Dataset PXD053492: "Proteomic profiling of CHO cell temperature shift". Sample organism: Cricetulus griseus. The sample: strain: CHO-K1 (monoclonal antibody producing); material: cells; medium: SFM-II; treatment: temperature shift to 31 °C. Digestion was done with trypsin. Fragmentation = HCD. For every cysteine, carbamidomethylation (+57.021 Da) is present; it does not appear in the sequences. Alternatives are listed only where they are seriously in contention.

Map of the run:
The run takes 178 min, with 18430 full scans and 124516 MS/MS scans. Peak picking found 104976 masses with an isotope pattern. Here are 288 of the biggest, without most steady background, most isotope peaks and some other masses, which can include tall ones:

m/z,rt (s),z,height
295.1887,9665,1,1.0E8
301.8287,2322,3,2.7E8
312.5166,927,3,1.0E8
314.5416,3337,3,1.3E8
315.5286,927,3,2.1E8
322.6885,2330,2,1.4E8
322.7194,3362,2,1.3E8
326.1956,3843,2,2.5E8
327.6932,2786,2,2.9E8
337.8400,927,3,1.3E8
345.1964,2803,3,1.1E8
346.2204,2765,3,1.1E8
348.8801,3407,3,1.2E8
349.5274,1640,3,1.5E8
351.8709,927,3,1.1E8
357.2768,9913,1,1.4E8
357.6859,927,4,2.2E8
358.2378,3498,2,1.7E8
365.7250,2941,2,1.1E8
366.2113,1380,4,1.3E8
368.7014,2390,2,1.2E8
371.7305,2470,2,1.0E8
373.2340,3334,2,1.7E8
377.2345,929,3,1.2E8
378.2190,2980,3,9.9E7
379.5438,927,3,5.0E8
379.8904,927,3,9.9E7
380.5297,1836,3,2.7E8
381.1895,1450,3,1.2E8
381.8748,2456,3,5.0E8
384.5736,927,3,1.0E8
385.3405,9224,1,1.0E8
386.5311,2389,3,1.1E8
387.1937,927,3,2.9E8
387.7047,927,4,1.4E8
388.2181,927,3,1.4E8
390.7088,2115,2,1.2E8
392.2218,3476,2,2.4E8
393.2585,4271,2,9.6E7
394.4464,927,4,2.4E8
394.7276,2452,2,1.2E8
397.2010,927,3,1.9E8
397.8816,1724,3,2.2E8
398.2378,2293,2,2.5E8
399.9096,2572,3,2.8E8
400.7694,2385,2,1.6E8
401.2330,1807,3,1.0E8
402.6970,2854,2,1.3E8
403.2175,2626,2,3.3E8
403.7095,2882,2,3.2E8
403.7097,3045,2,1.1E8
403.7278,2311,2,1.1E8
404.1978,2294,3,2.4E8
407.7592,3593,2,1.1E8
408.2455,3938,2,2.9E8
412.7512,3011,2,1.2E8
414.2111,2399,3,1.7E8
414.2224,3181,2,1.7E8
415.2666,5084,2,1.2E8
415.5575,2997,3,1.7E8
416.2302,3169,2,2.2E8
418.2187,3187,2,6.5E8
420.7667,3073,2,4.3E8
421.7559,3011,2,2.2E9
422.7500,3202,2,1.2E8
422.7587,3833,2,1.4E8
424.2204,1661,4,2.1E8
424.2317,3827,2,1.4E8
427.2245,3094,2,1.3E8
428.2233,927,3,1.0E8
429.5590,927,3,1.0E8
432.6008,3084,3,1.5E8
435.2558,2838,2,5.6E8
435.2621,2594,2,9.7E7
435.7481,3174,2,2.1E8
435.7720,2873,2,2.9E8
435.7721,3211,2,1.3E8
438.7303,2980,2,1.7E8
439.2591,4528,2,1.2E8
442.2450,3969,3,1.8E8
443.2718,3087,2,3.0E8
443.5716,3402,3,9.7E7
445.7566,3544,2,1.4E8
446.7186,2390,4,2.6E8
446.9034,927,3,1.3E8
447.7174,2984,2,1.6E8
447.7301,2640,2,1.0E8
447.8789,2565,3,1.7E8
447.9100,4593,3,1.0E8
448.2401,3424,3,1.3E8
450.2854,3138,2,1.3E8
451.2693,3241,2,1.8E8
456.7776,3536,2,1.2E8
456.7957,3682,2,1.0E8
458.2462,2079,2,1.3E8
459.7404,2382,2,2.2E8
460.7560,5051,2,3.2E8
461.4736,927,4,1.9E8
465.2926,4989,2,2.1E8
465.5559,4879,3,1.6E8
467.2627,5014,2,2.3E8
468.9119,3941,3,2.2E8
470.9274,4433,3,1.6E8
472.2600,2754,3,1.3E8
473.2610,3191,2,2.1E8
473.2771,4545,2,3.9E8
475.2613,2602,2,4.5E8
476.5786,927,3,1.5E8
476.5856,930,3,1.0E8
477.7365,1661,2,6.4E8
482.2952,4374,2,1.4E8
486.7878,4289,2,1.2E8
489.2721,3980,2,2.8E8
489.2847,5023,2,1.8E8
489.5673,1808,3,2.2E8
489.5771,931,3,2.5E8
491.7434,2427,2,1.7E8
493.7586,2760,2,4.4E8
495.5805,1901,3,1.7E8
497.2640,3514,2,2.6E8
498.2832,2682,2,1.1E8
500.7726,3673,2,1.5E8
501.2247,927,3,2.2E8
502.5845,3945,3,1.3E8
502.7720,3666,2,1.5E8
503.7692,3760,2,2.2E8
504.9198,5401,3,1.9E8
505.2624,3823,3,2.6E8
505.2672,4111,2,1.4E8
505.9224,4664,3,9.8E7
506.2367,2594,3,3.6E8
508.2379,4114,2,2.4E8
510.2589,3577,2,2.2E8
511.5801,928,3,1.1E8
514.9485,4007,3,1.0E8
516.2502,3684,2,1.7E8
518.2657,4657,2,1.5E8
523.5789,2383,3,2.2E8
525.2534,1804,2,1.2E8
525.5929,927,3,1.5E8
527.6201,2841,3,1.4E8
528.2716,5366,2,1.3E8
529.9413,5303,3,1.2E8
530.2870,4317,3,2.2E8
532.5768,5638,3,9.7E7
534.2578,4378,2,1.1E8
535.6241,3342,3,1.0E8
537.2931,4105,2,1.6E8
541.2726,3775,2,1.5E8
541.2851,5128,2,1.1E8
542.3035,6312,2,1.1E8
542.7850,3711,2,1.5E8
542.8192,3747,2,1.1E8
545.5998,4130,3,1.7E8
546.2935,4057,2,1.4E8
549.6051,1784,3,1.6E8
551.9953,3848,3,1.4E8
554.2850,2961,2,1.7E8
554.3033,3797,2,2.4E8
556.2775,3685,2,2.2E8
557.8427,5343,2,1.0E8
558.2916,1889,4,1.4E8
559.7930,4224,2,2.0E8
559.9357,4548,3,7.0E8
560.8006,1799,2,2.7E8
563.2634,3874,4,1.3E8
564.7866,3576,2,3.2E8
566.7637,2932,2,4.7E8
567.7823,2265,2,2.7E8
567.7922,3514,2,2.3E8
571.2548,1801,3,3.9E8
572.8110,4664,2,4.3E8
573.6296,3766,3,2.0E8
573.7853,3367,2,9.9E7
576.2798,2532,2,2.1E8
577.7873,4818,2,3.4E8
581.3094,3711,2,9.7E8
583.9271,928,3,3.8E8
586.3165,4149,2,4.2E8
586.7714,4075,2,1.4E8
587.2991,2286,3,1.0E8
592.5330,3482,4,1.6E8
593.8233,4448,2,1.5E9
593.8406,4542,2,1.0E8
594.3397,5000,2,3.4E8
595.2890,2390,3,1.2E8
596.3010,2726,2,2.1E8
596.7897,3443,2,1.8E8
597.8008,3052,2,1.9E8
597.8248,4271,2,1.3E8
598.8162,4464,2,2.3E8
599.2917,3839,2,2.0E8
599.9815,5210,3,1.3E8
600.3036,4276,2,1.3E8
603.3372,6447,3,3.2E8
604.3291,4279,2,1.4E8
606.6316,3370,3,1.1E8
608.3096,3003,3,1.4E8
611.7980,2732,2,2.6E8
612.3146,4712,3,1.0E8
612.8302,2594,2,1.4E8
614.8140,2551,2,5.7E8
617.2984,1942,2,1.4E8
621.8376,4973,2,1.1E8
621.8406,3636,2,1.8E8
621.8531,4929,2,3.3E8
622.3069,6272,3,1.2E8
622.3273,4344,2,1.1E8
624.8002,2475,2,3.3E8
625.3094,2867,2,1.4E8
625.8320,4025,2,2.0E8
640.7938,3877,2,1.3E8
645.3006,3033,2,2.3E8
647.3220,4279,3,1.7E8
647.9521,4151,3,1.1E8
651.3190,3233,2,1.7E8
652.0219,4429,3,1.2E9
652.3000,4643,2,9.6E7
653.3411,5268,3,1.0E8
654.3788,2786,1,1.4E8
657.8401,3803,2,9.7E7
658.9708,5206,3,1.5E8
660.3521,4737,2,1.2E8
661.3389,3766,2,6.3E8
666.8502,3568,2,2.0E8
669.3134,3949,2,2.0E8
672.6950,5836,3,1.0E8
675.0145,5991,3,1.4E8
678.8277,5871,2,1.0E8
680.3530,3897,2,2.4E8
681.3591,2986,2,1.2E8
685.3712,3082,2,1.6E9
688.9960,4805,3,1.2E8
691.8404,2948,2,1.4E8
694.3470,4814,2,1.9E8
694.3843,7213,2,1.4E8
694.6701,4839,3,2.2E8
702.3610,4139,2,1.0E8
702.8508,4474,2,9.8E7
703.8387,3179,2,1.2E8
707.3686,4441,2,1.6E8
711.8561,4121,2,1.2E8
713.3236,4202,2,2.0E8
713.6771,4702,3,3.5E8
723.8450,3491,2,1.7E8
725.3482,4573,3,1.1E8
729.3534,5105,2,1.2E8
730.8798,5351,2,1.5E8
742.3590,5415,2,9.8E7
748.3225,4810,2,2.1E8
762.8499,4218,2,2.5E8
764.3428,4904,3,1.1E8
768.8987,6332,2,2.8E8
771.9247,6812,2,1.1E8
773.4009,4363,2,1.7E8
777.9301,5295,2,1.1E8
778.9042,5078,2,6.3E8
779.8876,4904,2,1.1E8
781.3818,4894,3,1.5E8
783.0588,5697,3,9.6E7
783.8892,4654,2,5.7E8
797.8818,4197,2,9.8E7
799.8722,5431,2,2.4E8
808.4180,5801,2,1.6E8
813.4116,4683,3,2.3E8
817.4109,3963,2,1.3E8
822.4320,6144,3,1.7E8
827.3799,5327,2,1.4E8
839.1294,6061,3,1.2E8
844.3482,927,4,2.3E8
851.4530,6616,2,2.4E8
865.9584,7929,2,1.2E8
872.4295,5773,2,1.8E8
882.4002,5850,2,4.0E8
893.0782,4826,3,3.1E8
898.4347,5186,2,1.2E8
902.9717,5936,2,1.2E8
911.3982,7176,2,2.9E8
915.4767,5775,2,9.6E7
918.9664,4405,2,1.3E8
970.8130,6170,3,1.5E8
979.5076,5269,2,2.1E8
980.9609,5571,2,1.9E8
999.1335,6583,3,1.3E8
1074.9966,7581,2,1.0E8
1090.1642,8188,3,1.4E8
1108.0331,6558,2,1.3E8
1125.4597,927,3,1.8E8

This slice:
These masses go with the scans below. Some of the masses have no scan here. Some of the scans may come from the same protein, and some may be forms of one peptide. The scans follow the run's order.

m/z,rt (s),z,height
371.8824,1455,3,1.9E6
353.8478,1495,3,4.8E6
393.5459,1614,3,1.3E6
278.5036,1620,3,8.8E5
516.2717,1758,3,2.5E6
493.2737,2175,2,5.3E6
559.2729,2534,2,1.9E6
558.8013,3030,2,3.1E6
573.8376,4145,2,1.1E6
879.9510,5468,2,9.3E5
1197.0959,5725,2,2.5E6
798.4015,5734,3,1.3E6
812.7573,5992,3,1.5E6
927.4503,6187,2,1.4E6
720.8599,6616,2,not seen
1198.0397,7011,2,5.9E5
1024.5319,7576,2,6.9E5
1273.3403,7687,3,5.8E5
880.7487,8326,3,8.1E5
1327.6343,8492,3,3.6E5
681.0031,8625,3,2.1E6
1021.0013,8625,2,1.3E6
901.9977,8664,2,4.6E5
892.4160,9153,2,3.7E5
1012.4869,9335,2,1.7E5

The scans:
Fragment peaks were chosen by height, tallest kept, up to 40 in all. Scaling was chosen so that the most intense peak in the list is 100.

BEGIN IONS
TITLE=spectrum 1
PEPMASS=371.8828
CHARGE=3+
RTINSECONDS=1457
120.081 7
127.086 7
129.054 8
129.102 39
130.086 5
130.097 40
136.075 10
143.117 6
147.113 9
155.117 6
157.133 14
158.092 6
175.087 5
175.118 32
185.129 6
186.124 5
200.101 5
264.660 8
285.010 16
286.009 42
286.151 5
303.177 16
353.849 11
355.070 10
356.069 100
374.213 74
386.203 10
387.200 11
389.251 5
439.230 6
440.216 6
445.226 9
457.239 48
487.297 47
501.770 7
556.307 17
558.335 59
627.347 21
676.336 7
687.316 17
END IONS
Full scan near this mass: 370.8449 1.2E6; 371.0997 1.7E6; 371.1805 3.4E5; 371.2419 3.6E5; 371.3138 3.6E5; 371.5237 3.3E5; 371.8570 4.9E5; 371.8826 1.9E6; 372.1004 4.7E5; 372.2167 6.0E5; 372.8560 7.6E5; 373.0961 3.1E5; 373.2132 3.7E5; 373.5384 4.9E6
Call: KEQAVALAQR, almost certain, 99%
Interpreted peaks: internal-AL-CO 157.133 | y1-NH3 158.092 | y1 175.118 | internal-AL 185.129 | internal-QA 200.101 | y2-NH3 286.151 | y2 303.177 | y3 374.213 | b3 386.203 | b4-H2O 439.230 | b4-NH3 440.216 | b4 457.239 | y4 487.297 | b5 556.307 | y5 558.335 | b6 627.347

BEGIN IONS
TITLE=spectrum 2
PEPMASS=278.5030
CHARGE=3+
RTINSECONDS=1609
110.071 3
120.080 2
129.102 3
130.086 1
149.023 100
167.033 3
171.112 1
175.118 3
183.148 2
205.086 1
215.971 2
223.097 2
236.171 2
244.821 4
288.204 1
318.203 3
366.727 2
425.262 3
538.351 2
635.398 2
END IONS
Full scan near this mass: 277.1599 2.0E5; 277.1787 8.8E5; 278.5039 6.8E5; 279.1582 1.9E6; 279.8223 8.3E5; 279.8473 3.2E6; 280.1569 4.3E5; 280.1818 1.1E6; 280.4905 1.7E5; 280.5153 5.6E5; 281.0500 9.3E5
Call: TPPIIHR, highly likely, 90%
Interpreted peaks: H immonium 110.071 | a2 171.112 | y1 175.118 | y6+++ 244.821 | y5++ 318.203 | y6++ 366.727 | y3 425.262 | y4 538.351 | y5 635.398

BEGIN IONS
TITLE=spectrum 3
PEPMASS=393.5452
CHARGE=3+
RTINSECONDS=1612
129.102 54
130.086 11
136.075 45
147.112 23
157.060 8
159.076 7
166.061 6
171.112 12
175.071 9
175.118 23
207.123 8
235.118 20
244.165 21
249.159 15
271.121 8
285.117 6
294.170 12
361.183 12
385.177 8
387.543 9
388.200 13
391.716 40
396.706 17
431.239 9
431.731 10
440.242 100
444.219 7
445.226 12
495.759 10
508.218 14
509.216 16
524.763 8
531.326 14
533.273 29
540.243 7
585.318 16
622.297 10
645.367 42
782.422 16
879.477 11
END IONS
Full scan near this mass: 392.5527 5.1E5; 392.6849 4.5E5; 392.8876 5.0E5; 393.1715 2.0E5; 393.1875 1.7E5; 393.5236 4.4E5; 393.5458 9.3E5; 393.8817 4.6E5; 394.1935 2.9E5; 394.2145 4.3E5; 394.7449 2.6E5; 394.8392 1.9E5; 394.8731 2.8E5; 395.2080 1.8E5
Call: LGEPHNSAVVR, almost certain, 99%
Interpreted peaks: internal-SA 159.076 | b2 171.112 | y1 175.118 | internal-PH-CO 207.123 | internal-PH 235.118 | parent-H2O+++ 387.543 | y7++ 391.716 | y8-H2O++ 431.239 | y8-NH3++ 431.731 | y8++ 440.242 | b9-H2O++ 444.219 | y9-H2O++ 495.759 | y10-NH3++ 524.763 | y5 531.326 | y10++ 533.273 | y6 645.367 | y7 782.422 | y8 879.477

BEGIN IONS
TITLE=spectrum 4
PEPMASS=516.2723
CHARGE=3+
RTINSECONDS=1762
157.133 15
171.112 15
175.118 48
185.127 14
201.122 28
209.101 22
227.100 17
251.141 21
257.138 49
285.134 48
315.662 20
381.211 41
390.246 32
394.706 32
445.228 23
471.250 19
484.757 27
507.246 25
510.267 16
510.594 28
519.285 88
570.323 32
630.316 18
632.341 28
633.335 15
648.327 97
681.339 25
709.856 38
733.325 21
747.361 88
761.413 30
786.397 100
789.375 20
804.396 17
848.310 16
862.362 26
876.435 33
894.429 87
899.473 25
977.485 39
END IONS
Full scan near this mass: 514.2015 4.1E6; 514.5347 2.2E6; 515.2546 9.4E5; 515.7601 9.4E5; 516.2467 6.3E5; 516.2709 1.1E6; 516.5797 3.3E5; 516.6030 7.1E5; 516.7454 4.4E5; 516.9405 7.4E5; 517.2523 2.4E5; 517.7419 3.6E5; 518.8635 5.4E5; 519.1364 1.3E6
Call: KGPSTVTDLEESKR, almost certain, 99%
Interpreted peaks: y1 175.118 | internal-TV 201.122 | y4-H2O++ 251.141 | y5-H2O++ 315.662 | y6++ 381.211 | y3 390.246 | b5 471.250 | parent-H2O+++ 510.267 | parent-NH3+++ 510.594 | y4 519.285 | b6 570.323 | y5-H2O 630.316 | y5 648.327 | y12++ 681.339 | y13++ 709.856 | y6 761.413 | b8 786.397 | y7 876.435 | b9 899.473 | y8 977.485

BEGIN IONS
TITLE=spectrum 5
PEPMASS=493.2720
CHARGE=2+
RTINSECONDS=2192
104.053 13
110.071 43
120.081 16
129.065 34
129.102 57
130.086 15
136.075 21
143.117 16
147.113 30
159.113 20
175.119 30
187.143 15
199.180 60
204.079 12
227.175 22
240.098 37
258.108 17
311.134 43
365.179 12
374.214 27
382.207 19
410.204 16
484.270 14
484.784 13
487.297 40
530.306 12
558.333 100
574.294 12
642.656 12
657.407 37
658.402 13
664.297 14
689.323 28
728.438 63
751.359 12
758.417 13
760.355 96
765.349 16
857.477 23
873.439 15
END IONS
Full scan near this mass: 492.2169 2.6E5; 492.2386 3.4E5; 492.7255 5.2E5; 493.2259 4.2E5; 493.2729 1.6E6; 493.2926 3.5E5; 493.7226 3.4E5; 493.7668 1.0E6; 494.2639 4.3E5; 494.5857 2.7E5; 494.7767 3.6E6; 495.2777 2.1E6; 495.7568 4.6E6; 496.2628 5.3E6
Against scan 1, the neutral mass is about 128.10 Da lighter. Recurring here: scan 1's y1, y3, y4 and y5. Moved by the same mass: that scan's b3 to 258.108 (b2 here).
Call: EQAVALAQR, almost certain, 99%
Interpreted peaks: y1 175.119 | b2-H2O 240.098 | b2 258.108 | b3-H2O 311.134 | y3 374.214 | b4-H2O 410.204 | parent-H2O++ 484.270 | y4 487.297 | y5 558.333 | y6 657.407 | y7 728.438
Another precursor seems to contribute: LLADQAEAR [z=2] - b2 227.175 | y5 574.294 | y6 689.323 | y7 760.355 | y8 873.439

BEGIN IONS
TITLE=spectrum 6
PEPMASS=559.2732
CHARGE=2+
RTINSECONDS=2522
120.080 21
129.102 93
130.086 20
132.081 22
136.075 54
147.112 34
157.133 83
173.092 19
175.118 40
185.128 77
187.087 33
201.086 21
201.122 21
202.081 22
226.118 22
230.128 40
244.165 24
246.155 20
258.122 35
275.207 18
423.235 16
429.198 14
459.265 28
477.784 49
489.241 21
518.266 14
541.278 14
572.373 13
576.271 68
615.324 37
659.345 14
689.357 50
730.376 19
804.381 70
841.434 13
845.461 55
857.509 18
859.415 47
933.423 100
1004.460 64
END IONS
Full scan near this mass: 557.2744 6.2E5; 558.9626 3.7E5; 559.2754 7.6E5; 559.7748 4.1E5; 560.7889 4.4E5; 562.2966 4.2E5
Call: LAEDLSNEAR, almost certain, 99%
Interpreted peaks: a2 157.133 | internal-AE-CO 173.092 | y1 175.118 | b2 185.128 | internal-AE 201.086 | internal-LS 201.122 | internal-SN 202.081 | y2 246.155 | b4 429.198 | y4 489.241 | y5 576.271 | y6 689.357 | y7 804.381 | y8 933.423 | y9 1004.460

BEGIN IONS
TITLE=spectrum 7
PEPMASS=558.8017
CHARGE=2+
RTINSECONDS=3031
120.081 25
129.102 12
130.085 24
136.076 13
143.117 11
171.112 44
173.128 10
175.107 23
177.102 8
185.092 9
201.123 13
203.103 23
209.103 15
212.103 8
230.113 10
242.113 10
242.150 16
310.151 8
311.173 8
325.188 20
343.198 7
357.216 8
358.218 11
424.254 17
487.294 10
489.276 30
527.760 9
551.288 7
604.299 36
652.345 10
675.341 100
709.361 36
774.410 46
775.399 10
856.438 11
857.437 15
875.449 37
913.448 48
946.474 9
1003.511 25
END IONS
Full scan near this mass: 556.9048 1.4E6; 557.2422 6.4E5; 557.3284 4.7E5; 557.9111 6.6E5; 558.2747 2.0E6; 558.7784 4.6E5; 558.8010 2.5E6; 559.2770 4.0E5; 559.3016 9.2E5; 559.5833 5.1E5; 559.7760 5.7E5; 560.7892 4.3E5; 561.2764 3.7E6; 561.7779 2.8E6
Call: LGATVADSGIGR, almost certain, 99%
Interpreted peaks: a2 143.117 | b2 171.112 | internal-TV-CO 173.128 | internal-TV 201.123 | internal-GAT-H2O 212.103 | internal-GAT 230.113 | b3 242.150 | b4-H2O 325.188 | b4 343.198 | b5-H2O 424.254 | y5 489.276 | y6 604.299 | y7 675.341 | y8 774.410 | y9-H2O 857.437 | y9 875.449 | y11 1003.511

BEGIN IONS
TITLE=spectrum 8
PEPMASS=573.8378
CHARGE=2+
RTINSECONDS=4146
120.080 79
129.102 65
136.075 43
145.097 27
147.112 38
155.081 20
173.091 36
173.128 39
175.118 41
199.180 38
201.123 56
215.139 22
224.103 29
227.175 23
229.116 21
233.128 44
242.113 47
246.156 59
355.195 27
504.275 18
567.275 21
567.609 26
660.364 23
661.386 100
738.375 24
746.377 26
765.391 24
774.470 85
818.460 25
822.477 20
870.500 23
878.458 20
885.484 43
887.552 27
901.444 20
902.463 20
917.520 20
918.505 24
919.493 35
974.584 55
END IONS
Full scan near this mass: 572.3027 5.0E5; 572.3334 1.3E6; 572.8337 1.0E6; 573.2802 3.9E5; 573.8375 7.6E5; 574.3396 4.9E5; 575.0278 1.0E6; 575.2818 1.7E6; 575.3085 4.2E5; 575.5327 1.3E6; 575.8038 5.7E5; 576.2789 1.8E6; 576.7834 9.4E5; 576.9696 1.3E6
Call: ATSLITTLAQK, almost certain, 99%
Interpreted peaks: y1-H2O 129.102 | a2 145.097 | y1 147.112 | b2-H2O 155.081 | b2 173.091 | b3-H2O 242.113 | b4-H2O 355.195 | y6 661.386 | y7 774.470 | y8 887.552 | y9 974.584

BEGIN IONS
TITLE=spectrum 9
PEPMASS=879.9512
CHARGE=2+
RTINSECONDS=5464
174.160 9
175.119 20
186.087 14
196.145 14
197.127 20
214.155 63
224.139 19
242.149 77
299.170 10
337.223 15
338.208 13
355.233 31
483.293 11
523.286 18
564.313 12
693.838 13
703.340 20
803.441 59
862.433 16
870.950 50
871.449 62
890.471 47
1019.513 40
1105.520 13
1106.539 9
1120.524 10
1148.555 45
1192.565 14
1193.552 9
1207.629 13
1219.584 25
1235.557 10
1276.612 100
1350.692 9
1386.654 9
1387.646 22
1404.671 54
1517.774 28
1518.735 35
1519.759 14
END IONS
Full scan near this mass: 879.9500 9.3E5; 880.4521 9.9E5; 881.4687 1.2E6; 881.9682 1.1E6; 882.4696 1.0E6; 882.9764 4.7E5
Call: QIIQGAEESPAAFLER, almost certain, 99%
Interpreted peaks: y1 175.119 | internal-QG 186.087 | a2 214.155 | b2-H2O 224.139 | b2 242.149 | internal-IQG 299.170 | b3-H2O 337.223 | b3-NH3 338.208 | b3 355.233 | b4 483.293 | b5-NH3 523.286 | y4 564.313 | y13-H2O++ 693.838 | y7 803.441 | parent-H2O++ 870.950 | parent-H2O++ iso1 871.449 | y8 890.471 | y9 1019.513 | b11-H2O 1106.539 | y10 1148.555 | y11 1219.584 | y12 1276.612 | y13-H2O 1386.654 | y13-NH3 1387.646 | y13 1404.671

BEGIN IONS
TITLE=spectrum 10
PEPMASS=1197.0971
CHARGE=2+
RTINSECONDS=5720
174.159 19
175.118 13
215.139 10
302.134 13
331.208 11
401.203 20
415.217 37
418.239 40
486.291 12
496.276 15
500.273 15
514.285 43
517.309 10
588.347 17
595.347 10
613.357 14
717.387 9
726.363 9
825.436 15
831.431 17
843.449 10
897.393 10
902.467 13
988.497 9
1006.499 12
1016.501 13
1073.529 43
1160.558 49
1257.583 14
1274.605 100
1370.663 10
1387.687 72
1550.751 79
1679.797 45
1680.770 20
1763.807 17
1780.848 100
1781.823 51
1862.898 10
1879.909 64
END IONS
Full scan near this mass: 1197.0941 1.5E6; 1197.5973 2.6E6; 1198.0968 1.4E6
Call: LTEAVVTEYLNSGNANEAVSGVR, almost certain, 99%
Interpreted peaks: y1 175.118 | b2 215.139 | internal-TEA 302.134 | y3 331.208 | internal-TEAV 401.203 | b4 415.217 | y4 418.239 | a5 486.291 | b5-H2O 496.276 | b5 514.285 | y5 517.309 | y6 588.347 | b6-H2O 595.347 | b6 613.357 | y7 717.387 | b8-H2O 825.436 | y8 831.431 | b8 843.449 | y9 902.467 | b9-H2O 988.497 | b9 1006.499 | y10 1016.501 | y11 1073.529 | y12 1160.558 | y13-NH3 1257.583 | y13 1274.605 | y14-NH3 1370.663 | y14 1387.687 | y15 1550.751 | y16 1679.797 | y17-NH3 1763.807 | y17 1780.848 | y18-NH3 1862.898 | y18 1879.909

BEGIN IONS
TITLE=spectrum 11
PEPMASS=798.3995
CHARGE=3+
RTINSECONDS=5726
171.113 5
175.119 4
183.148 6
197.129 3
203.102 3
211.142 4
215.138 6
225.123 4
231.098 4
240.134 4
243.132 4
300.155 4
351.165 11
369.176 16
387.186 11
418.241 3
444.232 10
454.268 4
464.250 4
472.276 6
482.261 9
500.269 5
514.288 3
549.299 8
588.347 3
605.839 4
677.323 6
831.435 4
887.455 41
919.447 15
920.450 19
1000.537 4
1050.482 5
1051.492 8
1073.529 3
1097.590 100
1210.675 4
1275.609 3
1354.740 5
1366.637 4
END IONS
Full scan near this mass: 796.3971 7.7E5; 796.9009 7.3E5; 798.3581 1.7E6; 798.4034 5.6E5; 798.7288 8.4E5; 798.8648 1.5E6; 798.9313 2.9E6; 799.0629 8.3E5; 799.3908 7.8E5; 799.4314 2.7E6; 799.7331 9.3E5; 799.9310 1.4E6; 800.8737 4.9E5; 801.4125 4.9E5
The same neutral mass as scan 10, in a different charge state and at about the same time. Recurring here: that scan's b2, b5, y1, y4, y6, y8 and y11.
Call: LTEAVVTEYLNSGNANEAVSGVR, highly likely, 90%
Interpreted peaks: y1 175.119 | b2-H2O 197.129 | b2 215.138 | y4 418.241 | b5 514.288 | y6 588.347 | y8 831.435 | y11 1073.529
Another precursor seems to contribute: ELGSLPLPLSASEQR [z=2] - b2 243.132 | b3 300.155 | b4 387.186 | b5 500.269 | y6 677.323 | y8 887.455 | y9 1000.537 | y10 1097.590 | y11 1210.675 | y13 1354.740

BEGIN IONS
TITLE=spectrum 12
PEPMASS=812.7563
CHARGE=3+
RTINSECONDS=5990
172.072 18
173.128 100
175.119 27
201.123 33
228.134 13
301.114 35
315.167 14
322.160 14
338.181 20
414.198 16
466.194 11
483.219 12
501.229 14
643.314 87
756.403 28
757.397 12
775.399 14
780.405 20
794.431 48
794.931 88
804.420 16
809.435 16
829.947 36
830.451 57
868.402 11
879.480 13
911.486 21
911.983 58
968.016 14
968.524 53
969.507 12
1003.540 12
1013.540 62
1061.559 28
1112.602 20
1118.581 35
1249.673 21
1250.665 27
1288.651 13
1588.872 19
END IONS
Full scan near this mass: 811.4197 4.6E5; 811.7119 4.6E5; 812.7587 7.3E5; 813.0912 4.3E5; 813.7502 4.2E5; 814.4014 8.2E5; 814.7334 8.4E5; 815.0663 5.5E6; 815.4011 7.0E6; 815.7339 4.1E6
Call: SINGELYAPLQ(deam)HVSAVLPGGAADR, highly likely, 90%
Interpreted peaks: internal-NG 172.072 | a2 173.128 | y1 175.119 | b2 201.123 | internal-IN 228.134 | internal-NGE 301.114 | b3 315.167 | y7++ 322.160 | internal-INGE 414.198 | b5-H2O 483.219 | b5 501.229 | y7 643.314 | y8 756.403 | y16++ 794.931 | y17++ 830.451 | y18++ 911.983 | y19++ 968.524 | y11 1013.540 | y21++ 1061.559 | y12 1112.602 | y22++ 1118.581 | y13 1249.673 | y16 1588.872

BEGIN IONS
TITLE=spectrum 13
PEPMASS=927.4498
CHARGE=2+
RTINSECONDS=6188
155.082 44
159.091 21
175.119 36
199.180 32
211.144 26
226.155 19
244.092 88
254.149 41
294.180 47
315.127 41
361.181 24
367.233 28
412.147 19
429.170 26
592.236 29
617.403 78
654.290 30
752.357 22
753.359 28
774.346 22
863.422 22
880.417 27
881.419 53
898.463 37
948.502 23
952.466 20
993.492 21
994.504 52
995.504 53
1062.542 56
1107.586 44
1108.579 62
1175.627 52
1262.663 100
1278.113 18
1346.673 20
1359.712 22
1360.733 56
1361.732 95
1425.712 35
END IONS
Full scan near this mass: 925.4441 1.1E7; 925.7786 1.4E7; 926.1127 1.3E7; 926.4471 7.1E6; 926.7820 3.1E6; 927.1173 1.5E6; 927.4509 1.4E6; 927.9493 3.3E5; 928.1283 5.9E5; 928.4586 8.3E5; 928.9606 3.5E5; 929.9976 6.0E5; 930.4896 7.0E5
Call: DQANYSLNTDDPLIFK, almost certain, 99%
Interpreted peaks: b2 244.092 | y2 294.180 | b3 315.127 | b4-NH3 412.147 | b4 429.170 | b5 592.236 | y5 617.403 | b7-H2O 774.346 | y8 948.502 | y9 1062.542 | y10 1175.627 | y11 1262.663 | y12 1425.712

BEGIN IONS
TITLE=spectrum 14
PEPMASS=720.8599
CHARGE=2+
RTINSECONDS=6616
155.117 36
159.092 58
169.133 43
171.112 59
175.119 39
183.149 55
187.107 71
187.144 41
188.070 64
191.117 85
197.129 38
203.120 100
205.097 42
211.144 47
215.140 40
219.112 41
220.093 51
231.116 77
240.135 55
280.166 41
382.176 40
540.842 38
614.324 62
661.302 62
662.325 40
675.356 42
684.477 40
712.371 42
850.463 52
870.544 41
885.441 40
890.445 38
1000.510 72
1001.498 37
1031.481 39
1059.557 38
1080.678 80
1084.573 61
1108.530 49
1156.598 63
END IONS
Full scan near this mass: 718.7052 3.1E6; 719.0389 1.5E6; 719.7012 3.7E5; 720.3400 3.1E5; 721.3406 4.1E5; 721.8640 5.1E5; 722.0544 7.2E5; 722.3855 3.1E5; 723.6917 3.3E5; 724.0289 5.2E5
Call: AFYAELYHIISN, more likely than not, 65%
Interpreted peaks: a2 191.117 | b2 219.112 | y2 220.093 | b3 382.176

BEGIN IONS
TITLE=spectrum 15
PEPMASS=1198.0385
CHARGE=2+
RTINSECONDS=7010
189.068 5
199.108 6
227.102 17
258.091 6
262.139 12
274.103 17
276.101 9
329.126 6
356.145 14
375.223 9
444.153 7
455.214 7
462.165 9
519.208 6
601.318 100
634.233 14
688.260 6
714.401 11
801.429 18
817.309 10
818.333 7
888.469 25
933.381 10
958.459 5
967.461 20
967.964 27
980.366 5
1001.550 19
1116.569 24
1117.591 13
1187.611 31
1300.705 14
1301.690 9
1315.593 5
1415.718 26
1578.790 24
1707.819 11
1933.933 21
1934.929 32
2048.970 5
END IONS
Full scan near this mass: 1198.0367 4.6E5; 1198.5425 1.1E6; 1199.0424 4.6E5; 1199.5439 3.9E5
Call: GMSADPEEYDLADLSSLPEIDK, almost certain, 99%
Interpreted peaks: b2 189.068 | internal-PE-CO 199.108 | internal-PE 227.102 | b3-H2O 258.091 | y2 262.139 | internal-SAD 274.103 | b3 276.101 | b4-H2O 329.126 | internal-PEE 356.145 | y3 375.223 | b5-H2O 444.153 | internal-PEID 455.214 | b5 462.165 | internal-PEEY 519.208 | y5 601.318 | internal-PEEYD 634.233 | b7 688.260 | y6 714.401 | y7 801.429 | b8 817.309 | y8 888.469 | y17-H2O++ 958.459 | y17++ 967.461 | y17++ iso1 967.964 | b9 980.366 | y9 1001.550 | y10 1116.569 | y11 1187.611 | y12 1300.705 | y13 1415.718 | y14 1578.790 | y15 1707.819 | y17 1933.933 | y17 iso1 1934.929 | y18 2048.970

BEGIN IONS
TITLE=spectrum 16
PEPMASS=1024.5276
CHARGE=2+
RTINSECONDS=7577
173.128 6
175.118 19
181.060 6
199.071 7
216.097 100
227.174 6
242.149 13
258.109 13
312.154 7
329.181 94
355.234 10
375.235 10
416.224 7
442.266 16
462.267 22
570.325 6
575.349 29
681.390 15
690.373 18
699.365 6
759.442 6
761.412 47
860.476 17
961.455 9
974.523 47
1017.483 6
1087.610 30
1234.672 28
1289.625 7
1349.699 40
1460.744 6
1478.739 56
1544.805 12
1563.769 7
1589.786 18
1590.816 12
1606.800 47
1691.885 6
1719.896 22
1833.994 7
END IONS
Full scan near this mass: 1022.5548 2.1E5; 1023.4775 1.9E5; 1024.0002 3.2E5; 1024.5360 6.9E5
Call: SQLLQEDFLNVADLSSLR, almost certain, 99%
Interpreted peaks: y1 175.118 | b2-NH3 199.071 | b2 216.097 | internal-LL 227.174 | internal-QL 242.149 | internal-QE 258.109 | b3-NH3 312.154 | b3 329.181 | internal-QLL 355.234 | y3 375.235 | b4 442.266 | y4 462.267 | b5 570.325 | y5 575.349 | y6 690.373 | b6 699.365 | y7 761.412 | y8 860.476 | b8 961.455 | y9 974.523 | y10 1087.610 | y11 1234.672 | y12 1349.699 | y13-H2O 1460.744 | y13 1478.739 | y14-NH3 1589.786 | y14 1606.800 | y15 1719.896

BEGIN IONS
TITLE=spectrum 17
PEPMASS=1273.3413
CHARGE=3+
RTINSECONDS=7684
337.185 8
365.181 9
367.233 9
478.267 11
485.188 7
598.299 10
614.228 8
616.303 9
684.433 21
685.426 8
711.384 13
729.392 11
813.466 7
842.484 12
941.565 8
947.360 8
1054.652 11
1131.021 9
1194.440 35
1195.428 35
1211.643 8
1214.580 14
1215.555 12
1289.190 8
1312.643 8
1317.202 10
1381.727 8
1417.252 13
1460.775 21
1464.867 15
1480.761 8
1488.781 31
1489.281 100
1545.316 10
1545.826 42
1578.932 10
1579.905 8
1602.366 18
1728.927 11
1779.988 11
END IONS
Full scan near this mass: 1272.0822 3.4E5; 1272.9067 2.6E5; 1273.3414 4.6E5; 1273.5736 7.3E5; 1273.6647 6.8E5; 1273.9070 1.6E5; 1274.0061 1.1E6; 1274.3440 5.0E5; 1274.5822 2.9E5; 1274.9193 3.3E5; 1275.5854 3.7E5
Call: SFQGPVLIGSAQGGVNIEDVAAENPEAILKEPVDIIK, highly likely, 90%
Interpreted peaks: internal-GPVL 367.233 | b6-H2O 598.299 | b6 616.303 | y6 684.433 | b7-H2O 711.384 | b7 729.392 | y7 813.466 | b8 842.484 | y8 941.565 | y9 1054.652 | y25++ 1317.202 | b15-NH3 1381.727 | y13 1464.867 | y29++ 1488.781 | y29++ iso1 1489.281 | y30++ 1545.316 | y14 1578.932

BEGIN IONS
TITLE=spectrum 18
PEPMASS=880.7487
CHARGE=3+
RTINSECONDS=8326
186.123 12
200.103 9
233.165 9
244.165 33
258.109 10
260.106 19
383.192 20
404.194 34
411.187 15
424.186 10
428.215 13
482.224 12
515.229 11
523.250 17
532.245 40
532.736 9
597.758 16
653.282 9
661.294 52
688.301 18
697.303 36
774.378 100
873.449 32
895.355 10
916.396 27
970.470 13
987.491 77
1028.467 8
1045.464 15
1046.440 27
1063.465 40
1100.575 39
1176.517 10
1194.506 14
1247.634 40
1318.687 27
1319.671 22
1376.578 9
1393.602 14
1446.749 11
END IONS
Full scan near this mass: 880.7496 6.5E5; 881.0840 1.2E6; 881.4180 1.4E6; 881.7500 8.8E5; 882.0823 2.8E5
Call: QEGIATSDNFMQAFLNVLEQCPK, almost certain, 99%
Interpreted peaks: internal-QA 200.103 | y2 244.165 | b2 258.109 | internal-MQ 260.106 | y3 404.194 | b4-NH3 411.187 | b4 428.215 | b5-NH3 482.224 | y4-NH3 515.229 | y5 661.294 | y6 774.378 | y7 873.449 | b9 916.396 | y8-NH3 970.470 | y8 987.491 | b10-H2O 1045.464 | b10-NH3 1046.440 | b10 1063.465 | y9 1100.575 | b11 1194.506 | y10 1247.634 | y11 1318.687 | b13-NH3 1376.578 | b13 1393.602 | y12 1446.749

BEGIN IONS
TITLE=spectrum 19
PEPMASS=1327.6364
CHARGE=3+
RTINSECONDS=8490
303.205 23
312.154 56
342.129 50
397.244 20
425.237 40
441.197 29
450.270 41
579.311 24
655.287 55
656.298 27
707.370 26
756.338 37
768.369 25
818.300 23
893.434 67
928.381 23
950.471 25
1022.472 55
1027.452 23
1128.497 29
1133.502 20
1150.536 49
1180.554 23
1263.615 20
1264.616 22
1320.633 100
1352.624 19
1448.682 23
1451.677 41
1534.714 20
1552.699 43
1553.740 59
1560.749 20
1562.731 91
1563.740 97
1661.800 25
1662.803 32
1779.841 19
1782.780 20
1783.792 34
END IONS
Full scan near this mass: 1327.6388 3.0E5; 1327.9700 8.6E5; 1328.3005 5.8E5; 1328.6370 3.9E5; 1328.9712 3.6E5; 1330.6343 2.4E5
Call: VDPIPWNQTEGDVTPDEVVDLVNQGLQEGEQEFGVK, almost certain, 99%
Interpreted peaks: y3 303.205 | b3 312.154 | internal-PDE 342.129 | a4 397.244 | b4 425.237 | internal-PDEV 441.197 | y4 450.270 | y5 579.311 | internal-PDEVVD 655.287 | y6 707.370 | y8 893.434 | b8 950.471 | y9 1022.472 | y10-NH3 1133.502 | y10 1150.536 | b10 1180.554 | y11 1263.615 | y11 iso1 1264.616 | y12 1320.633 | b12 1352.624 | y13 1448.682 | b13 1451.677 | b14-H2O 1534.714 | b14 1552.699 | y14 1562.731 | y14 iso1 1563.740 | y15 1661.800 | y15 iso1 1662.803

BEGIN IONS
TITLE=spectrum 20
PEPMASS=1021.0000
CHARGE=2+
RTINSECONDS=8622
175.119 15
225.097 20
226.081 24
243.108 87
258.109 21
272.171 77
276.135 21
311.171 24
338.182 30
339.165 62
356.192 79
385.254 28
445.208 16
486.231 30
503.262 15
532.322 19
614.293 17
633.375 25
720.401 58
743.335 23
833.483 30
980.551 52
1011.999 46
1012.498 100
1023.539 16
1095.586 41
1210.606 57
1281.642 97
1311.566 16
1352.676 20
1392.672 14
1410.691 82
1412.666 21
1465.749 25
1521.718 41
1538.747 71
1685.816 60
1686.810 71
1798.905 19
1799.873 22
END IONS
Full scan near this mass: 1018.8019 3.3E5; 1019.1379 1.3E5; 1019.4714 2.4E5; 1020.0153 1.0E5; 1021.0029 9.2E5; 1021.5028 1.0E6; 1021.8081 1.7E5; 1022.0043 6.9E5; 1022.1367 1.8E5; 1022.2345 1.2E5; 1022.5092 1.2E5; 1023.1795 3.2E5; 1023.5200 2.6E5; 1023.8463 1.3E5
Call: QNLFQEADDFLSTFLPR, almost certain, 99%
Interpreted peaks: y1 175.119 | b2-H2O 225.097 | b2-NH3 226.081 | b2 243.108 | internal-QE 258.109 | y2 272.171 | internal-FQ 276.135 | b3-H2O 338.182 | b3-NH3 339.165 | b3 356.192 | y3 385.254 | b4-NH3 486.231 | b4 503.262 | y4 532.322 | b5-NH3 614.293 | y5 633.375 | y6 720.401 | b6-NH3 743.335 | y7 833.483 | y8 980.551 | parent-H2O++ 1011.999 | parent-NH3++ 1012.498 | y9 1095.586 | y10 1210.606 | y11 1281.642 | y12-H2O 1392.672 | y12 1410.691 | y13-NH3 1521.718 | y13 1538.747 | y14 1685.816 | y14 iso1 1686.810 | y15 1798.905

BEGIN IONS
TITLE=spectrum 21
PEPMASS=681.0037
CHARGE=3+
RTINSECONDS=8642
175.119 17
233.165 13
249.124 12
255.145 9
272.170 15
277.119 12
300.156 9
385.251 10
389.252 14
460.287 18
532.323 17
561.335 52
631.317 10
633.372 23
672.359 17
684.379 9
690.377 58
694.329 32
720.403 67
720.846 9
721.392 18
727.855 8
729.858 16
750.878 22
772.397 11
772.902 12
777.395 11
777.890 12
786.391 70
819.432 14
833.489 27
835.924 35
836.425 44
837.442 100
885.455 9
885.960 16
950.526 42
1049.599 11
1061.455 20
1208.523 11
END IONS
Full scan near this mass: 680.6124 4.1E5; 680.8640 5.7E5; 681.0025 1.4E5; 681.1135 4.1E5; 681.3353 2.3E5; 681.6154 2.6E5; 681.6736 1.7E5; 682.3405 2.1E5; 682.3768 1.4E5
Same neutral mass as scan 20, in a different charge state and at about the same time. Recurring here: that scan's y1, y2, y3, y4, y5, y6 and y7.
Call: QNLFQEADDFLSTFLPR, almost certain, 99%
Interpreted peaks: y1 175.119 | y2-NH3 255.145 | y2 272.170 | y3 385.251 | y4 532.323 | b5 631.317 | y5 633.372 | y6 720.403 | y7 833.489 | b9 1061.455 | b10 1208.523
Another precursor seems to contribute: VKEDEDDKTVLDLAVVLFETATLR [z=4] - y3 389.252 | y4 460.287 | y5 561.335 | y6 690.377 | y7 837.442 | y8 950.526 | y9 1049.599

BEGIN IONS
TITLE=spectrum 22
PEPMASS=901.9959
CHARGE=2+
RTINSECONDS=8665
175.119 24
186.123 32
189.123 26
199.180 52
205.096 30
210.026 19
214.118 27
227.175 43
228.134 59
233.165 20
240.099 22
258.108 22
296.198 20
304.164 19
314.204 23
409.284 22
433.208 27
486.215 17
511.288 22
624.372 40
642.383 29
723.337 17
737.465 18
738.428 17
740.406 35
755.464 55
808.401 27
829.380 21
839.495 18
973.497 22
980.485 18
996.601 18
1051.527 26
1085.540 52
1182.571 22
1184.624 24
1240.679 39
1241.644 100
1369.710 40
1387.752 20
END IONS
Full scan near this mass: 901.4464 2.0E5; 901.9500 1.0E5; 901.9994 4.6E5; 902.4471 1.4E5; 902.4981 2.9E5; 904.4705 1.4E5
Call: IISLSQLLQEDFLNVA, almost certain, 99%
Interpreted peaks: y2 189.123 | a2 199.180 | b2 227.175 | b3-H2O 296.198 | b3 314.204 | b4-H2O 409.284 | internal-LQED 486.215 | b6-H2O 624.372 | b6 642.383 | b7-H2O 737.465 | b7-NH3 738.428 | b7 755.464 | b9 996.601 | b11 1240.679 | b12 1387.752

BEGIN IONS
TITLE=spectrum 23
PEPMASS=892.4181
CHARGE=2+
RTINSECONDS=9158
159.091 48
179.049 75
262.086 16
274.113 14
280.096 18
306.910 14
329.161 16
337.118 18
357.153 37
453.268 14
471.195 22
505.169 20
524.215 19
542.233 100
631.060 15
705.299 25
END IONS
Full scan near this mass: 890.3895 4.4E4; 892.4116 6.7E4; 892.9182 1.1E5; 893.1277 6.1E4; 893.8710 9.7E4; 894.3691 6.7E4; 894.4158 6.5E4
Call: unidentified

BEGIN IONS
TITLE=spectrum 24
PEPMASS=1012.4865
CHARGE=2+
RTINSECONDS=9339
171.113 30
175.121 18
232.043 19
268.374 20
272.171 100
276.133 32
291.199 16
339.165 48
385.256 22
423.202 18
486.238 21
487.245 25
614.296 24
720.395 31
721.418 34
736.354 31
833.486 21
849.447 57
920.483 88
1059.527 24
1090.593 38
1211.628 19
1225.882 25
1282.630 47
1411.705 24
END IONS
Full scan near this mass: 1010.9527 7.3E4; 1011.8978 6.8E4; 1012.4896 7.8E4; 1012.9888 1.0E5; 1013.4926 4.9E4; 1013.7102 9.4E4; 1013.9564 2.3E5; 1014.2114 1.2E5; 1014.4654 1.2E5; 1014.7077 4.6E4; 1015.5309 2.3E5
Relative to scan 20, this peptide measures about 17.03 Da lighter. The peaks in common include that scan's y1, y2, y3, y6 and y7. Moved by the same mass: scan 20's b3 to 339.165, b4 to 486.238.
Call: (pyro)-QNLFQEADDFLSTFLPR, almost certain, 99%
Interpreted peaks: y1 175.121 | y2 272.171 | b3 339.165 | y3 385.256 | b4 486.238 | b5 614.296 | y6 720.395 | y7 833.486

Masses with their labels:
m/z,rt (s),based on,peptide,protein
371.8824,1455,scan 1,KEQAVALAQR,Sucla2
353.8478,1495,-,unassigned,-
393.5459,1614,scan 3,LGEPHNSAVVR,Interferon-induced transmembrane protein 2 (A0A061IAK0)
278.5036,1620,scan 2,TPPIIHR,Wnk1
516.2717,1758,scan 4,KGPSTVTDLEESKR,Ap2a2
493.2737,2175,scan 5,EQAVALAQR,Sucla2
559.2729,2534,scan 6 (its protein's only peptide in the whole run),LAEDLSNEAR,Magnesium transporter (G3HDW8) (rests on one peptide)
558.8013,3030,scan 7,LGATVADSGIGR,Wnk1
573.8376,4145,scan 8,ATSLITTLAQK,Ap2a2
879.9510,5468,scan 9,QIIQGAEESPAAFLER,Bromodomain-containing protein 4-like (A0A9J7EYU5)
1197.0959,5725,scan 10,LTEAVVTEYLNSGNANEAVSGVR,Eif4g2
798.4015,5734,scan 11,LTEAVVTEYLNSGNANEAVSGVR,Eif4g2
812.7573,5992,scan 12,SINGELYAPLQ(deam)HVSAVLPGGAADR,Snx27
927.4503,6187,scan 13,DQANYSLNTDDPLIFK,Ada
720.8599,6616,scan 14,AFYAELYHIISN (uncertain),"Psme2, if the peptide is right"
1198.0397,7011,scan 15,GMSADPEEYDLADLSSLPEIDK,POR
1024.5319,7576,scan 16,SQLLQEDFLNVADLSSLR,Psme2
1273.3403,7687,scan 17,SFQGPVLIGSAQGGVNIEDVAAENPEAILKEPVDIIK,Sucla2
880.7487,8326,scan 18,QEGIATSDNFMQAFLNVLEQCPK,Eif4g2
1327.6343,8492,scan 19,VDPIPWNQTEGDVTPDEVVDLVNQGLQEGEQEFGVK,Ada
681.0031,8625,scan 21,QNLFQEADDFLSTFLPR,Psme2
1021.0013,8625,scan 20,QNLFQEADDFLSTFLPR,Psme2
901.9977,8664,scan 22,IISLSQLLQEDFLNVA,Psme2
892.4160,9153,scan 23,unassigned,-
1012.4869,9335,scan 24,(pyro)-QNLFQEADDFLSTFLPR,Psme2

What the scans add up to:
- Scans 1, 5 and 17: 3 peptides of Succinate--CoA ligase [ADP-forming] subunit beta, mitochondrial (Sucla2, A0A3L7GQL3). These scans cover residues 176-212 and 216-225 of its 463 residues.
- Scans 2 and 7: 2 peptides of non-specific serine/threonine protein kinase (Wnk1, A0A9J7JQZ1). These scans cover residues 37-48 and 339-345 of its 2784 residues.
- Scans 4 and 8: 2 peptides of AP-2 complex subunit alpha (Ap2a2, G3I3I0). These scans cover residues 207-217 and 619-632 of its 938 residues.
- Scans 10, 11 and 18: 2 peptides of Eukaryotic translation initiation factor 4 gamma 2 (Eif4g2, A0A9J7FQD8). These scans cover residues 582-604 and 644-666 of its 942 residues.
- Scans 13 and 19: 2 peptides of Adenosine deaminase (Ada, G3HLR7). These scans cover residues 112-147 and 286-301 of its 363 residues.
- Scans 16, 20, 21, 22 and 24: 3 peptides of Proteasome activator complex subunit 2 (Psme2, G3HDE3). These scans cover residues 22-38 and 40-61 of its 239 residues. Scan 14 may belong here too.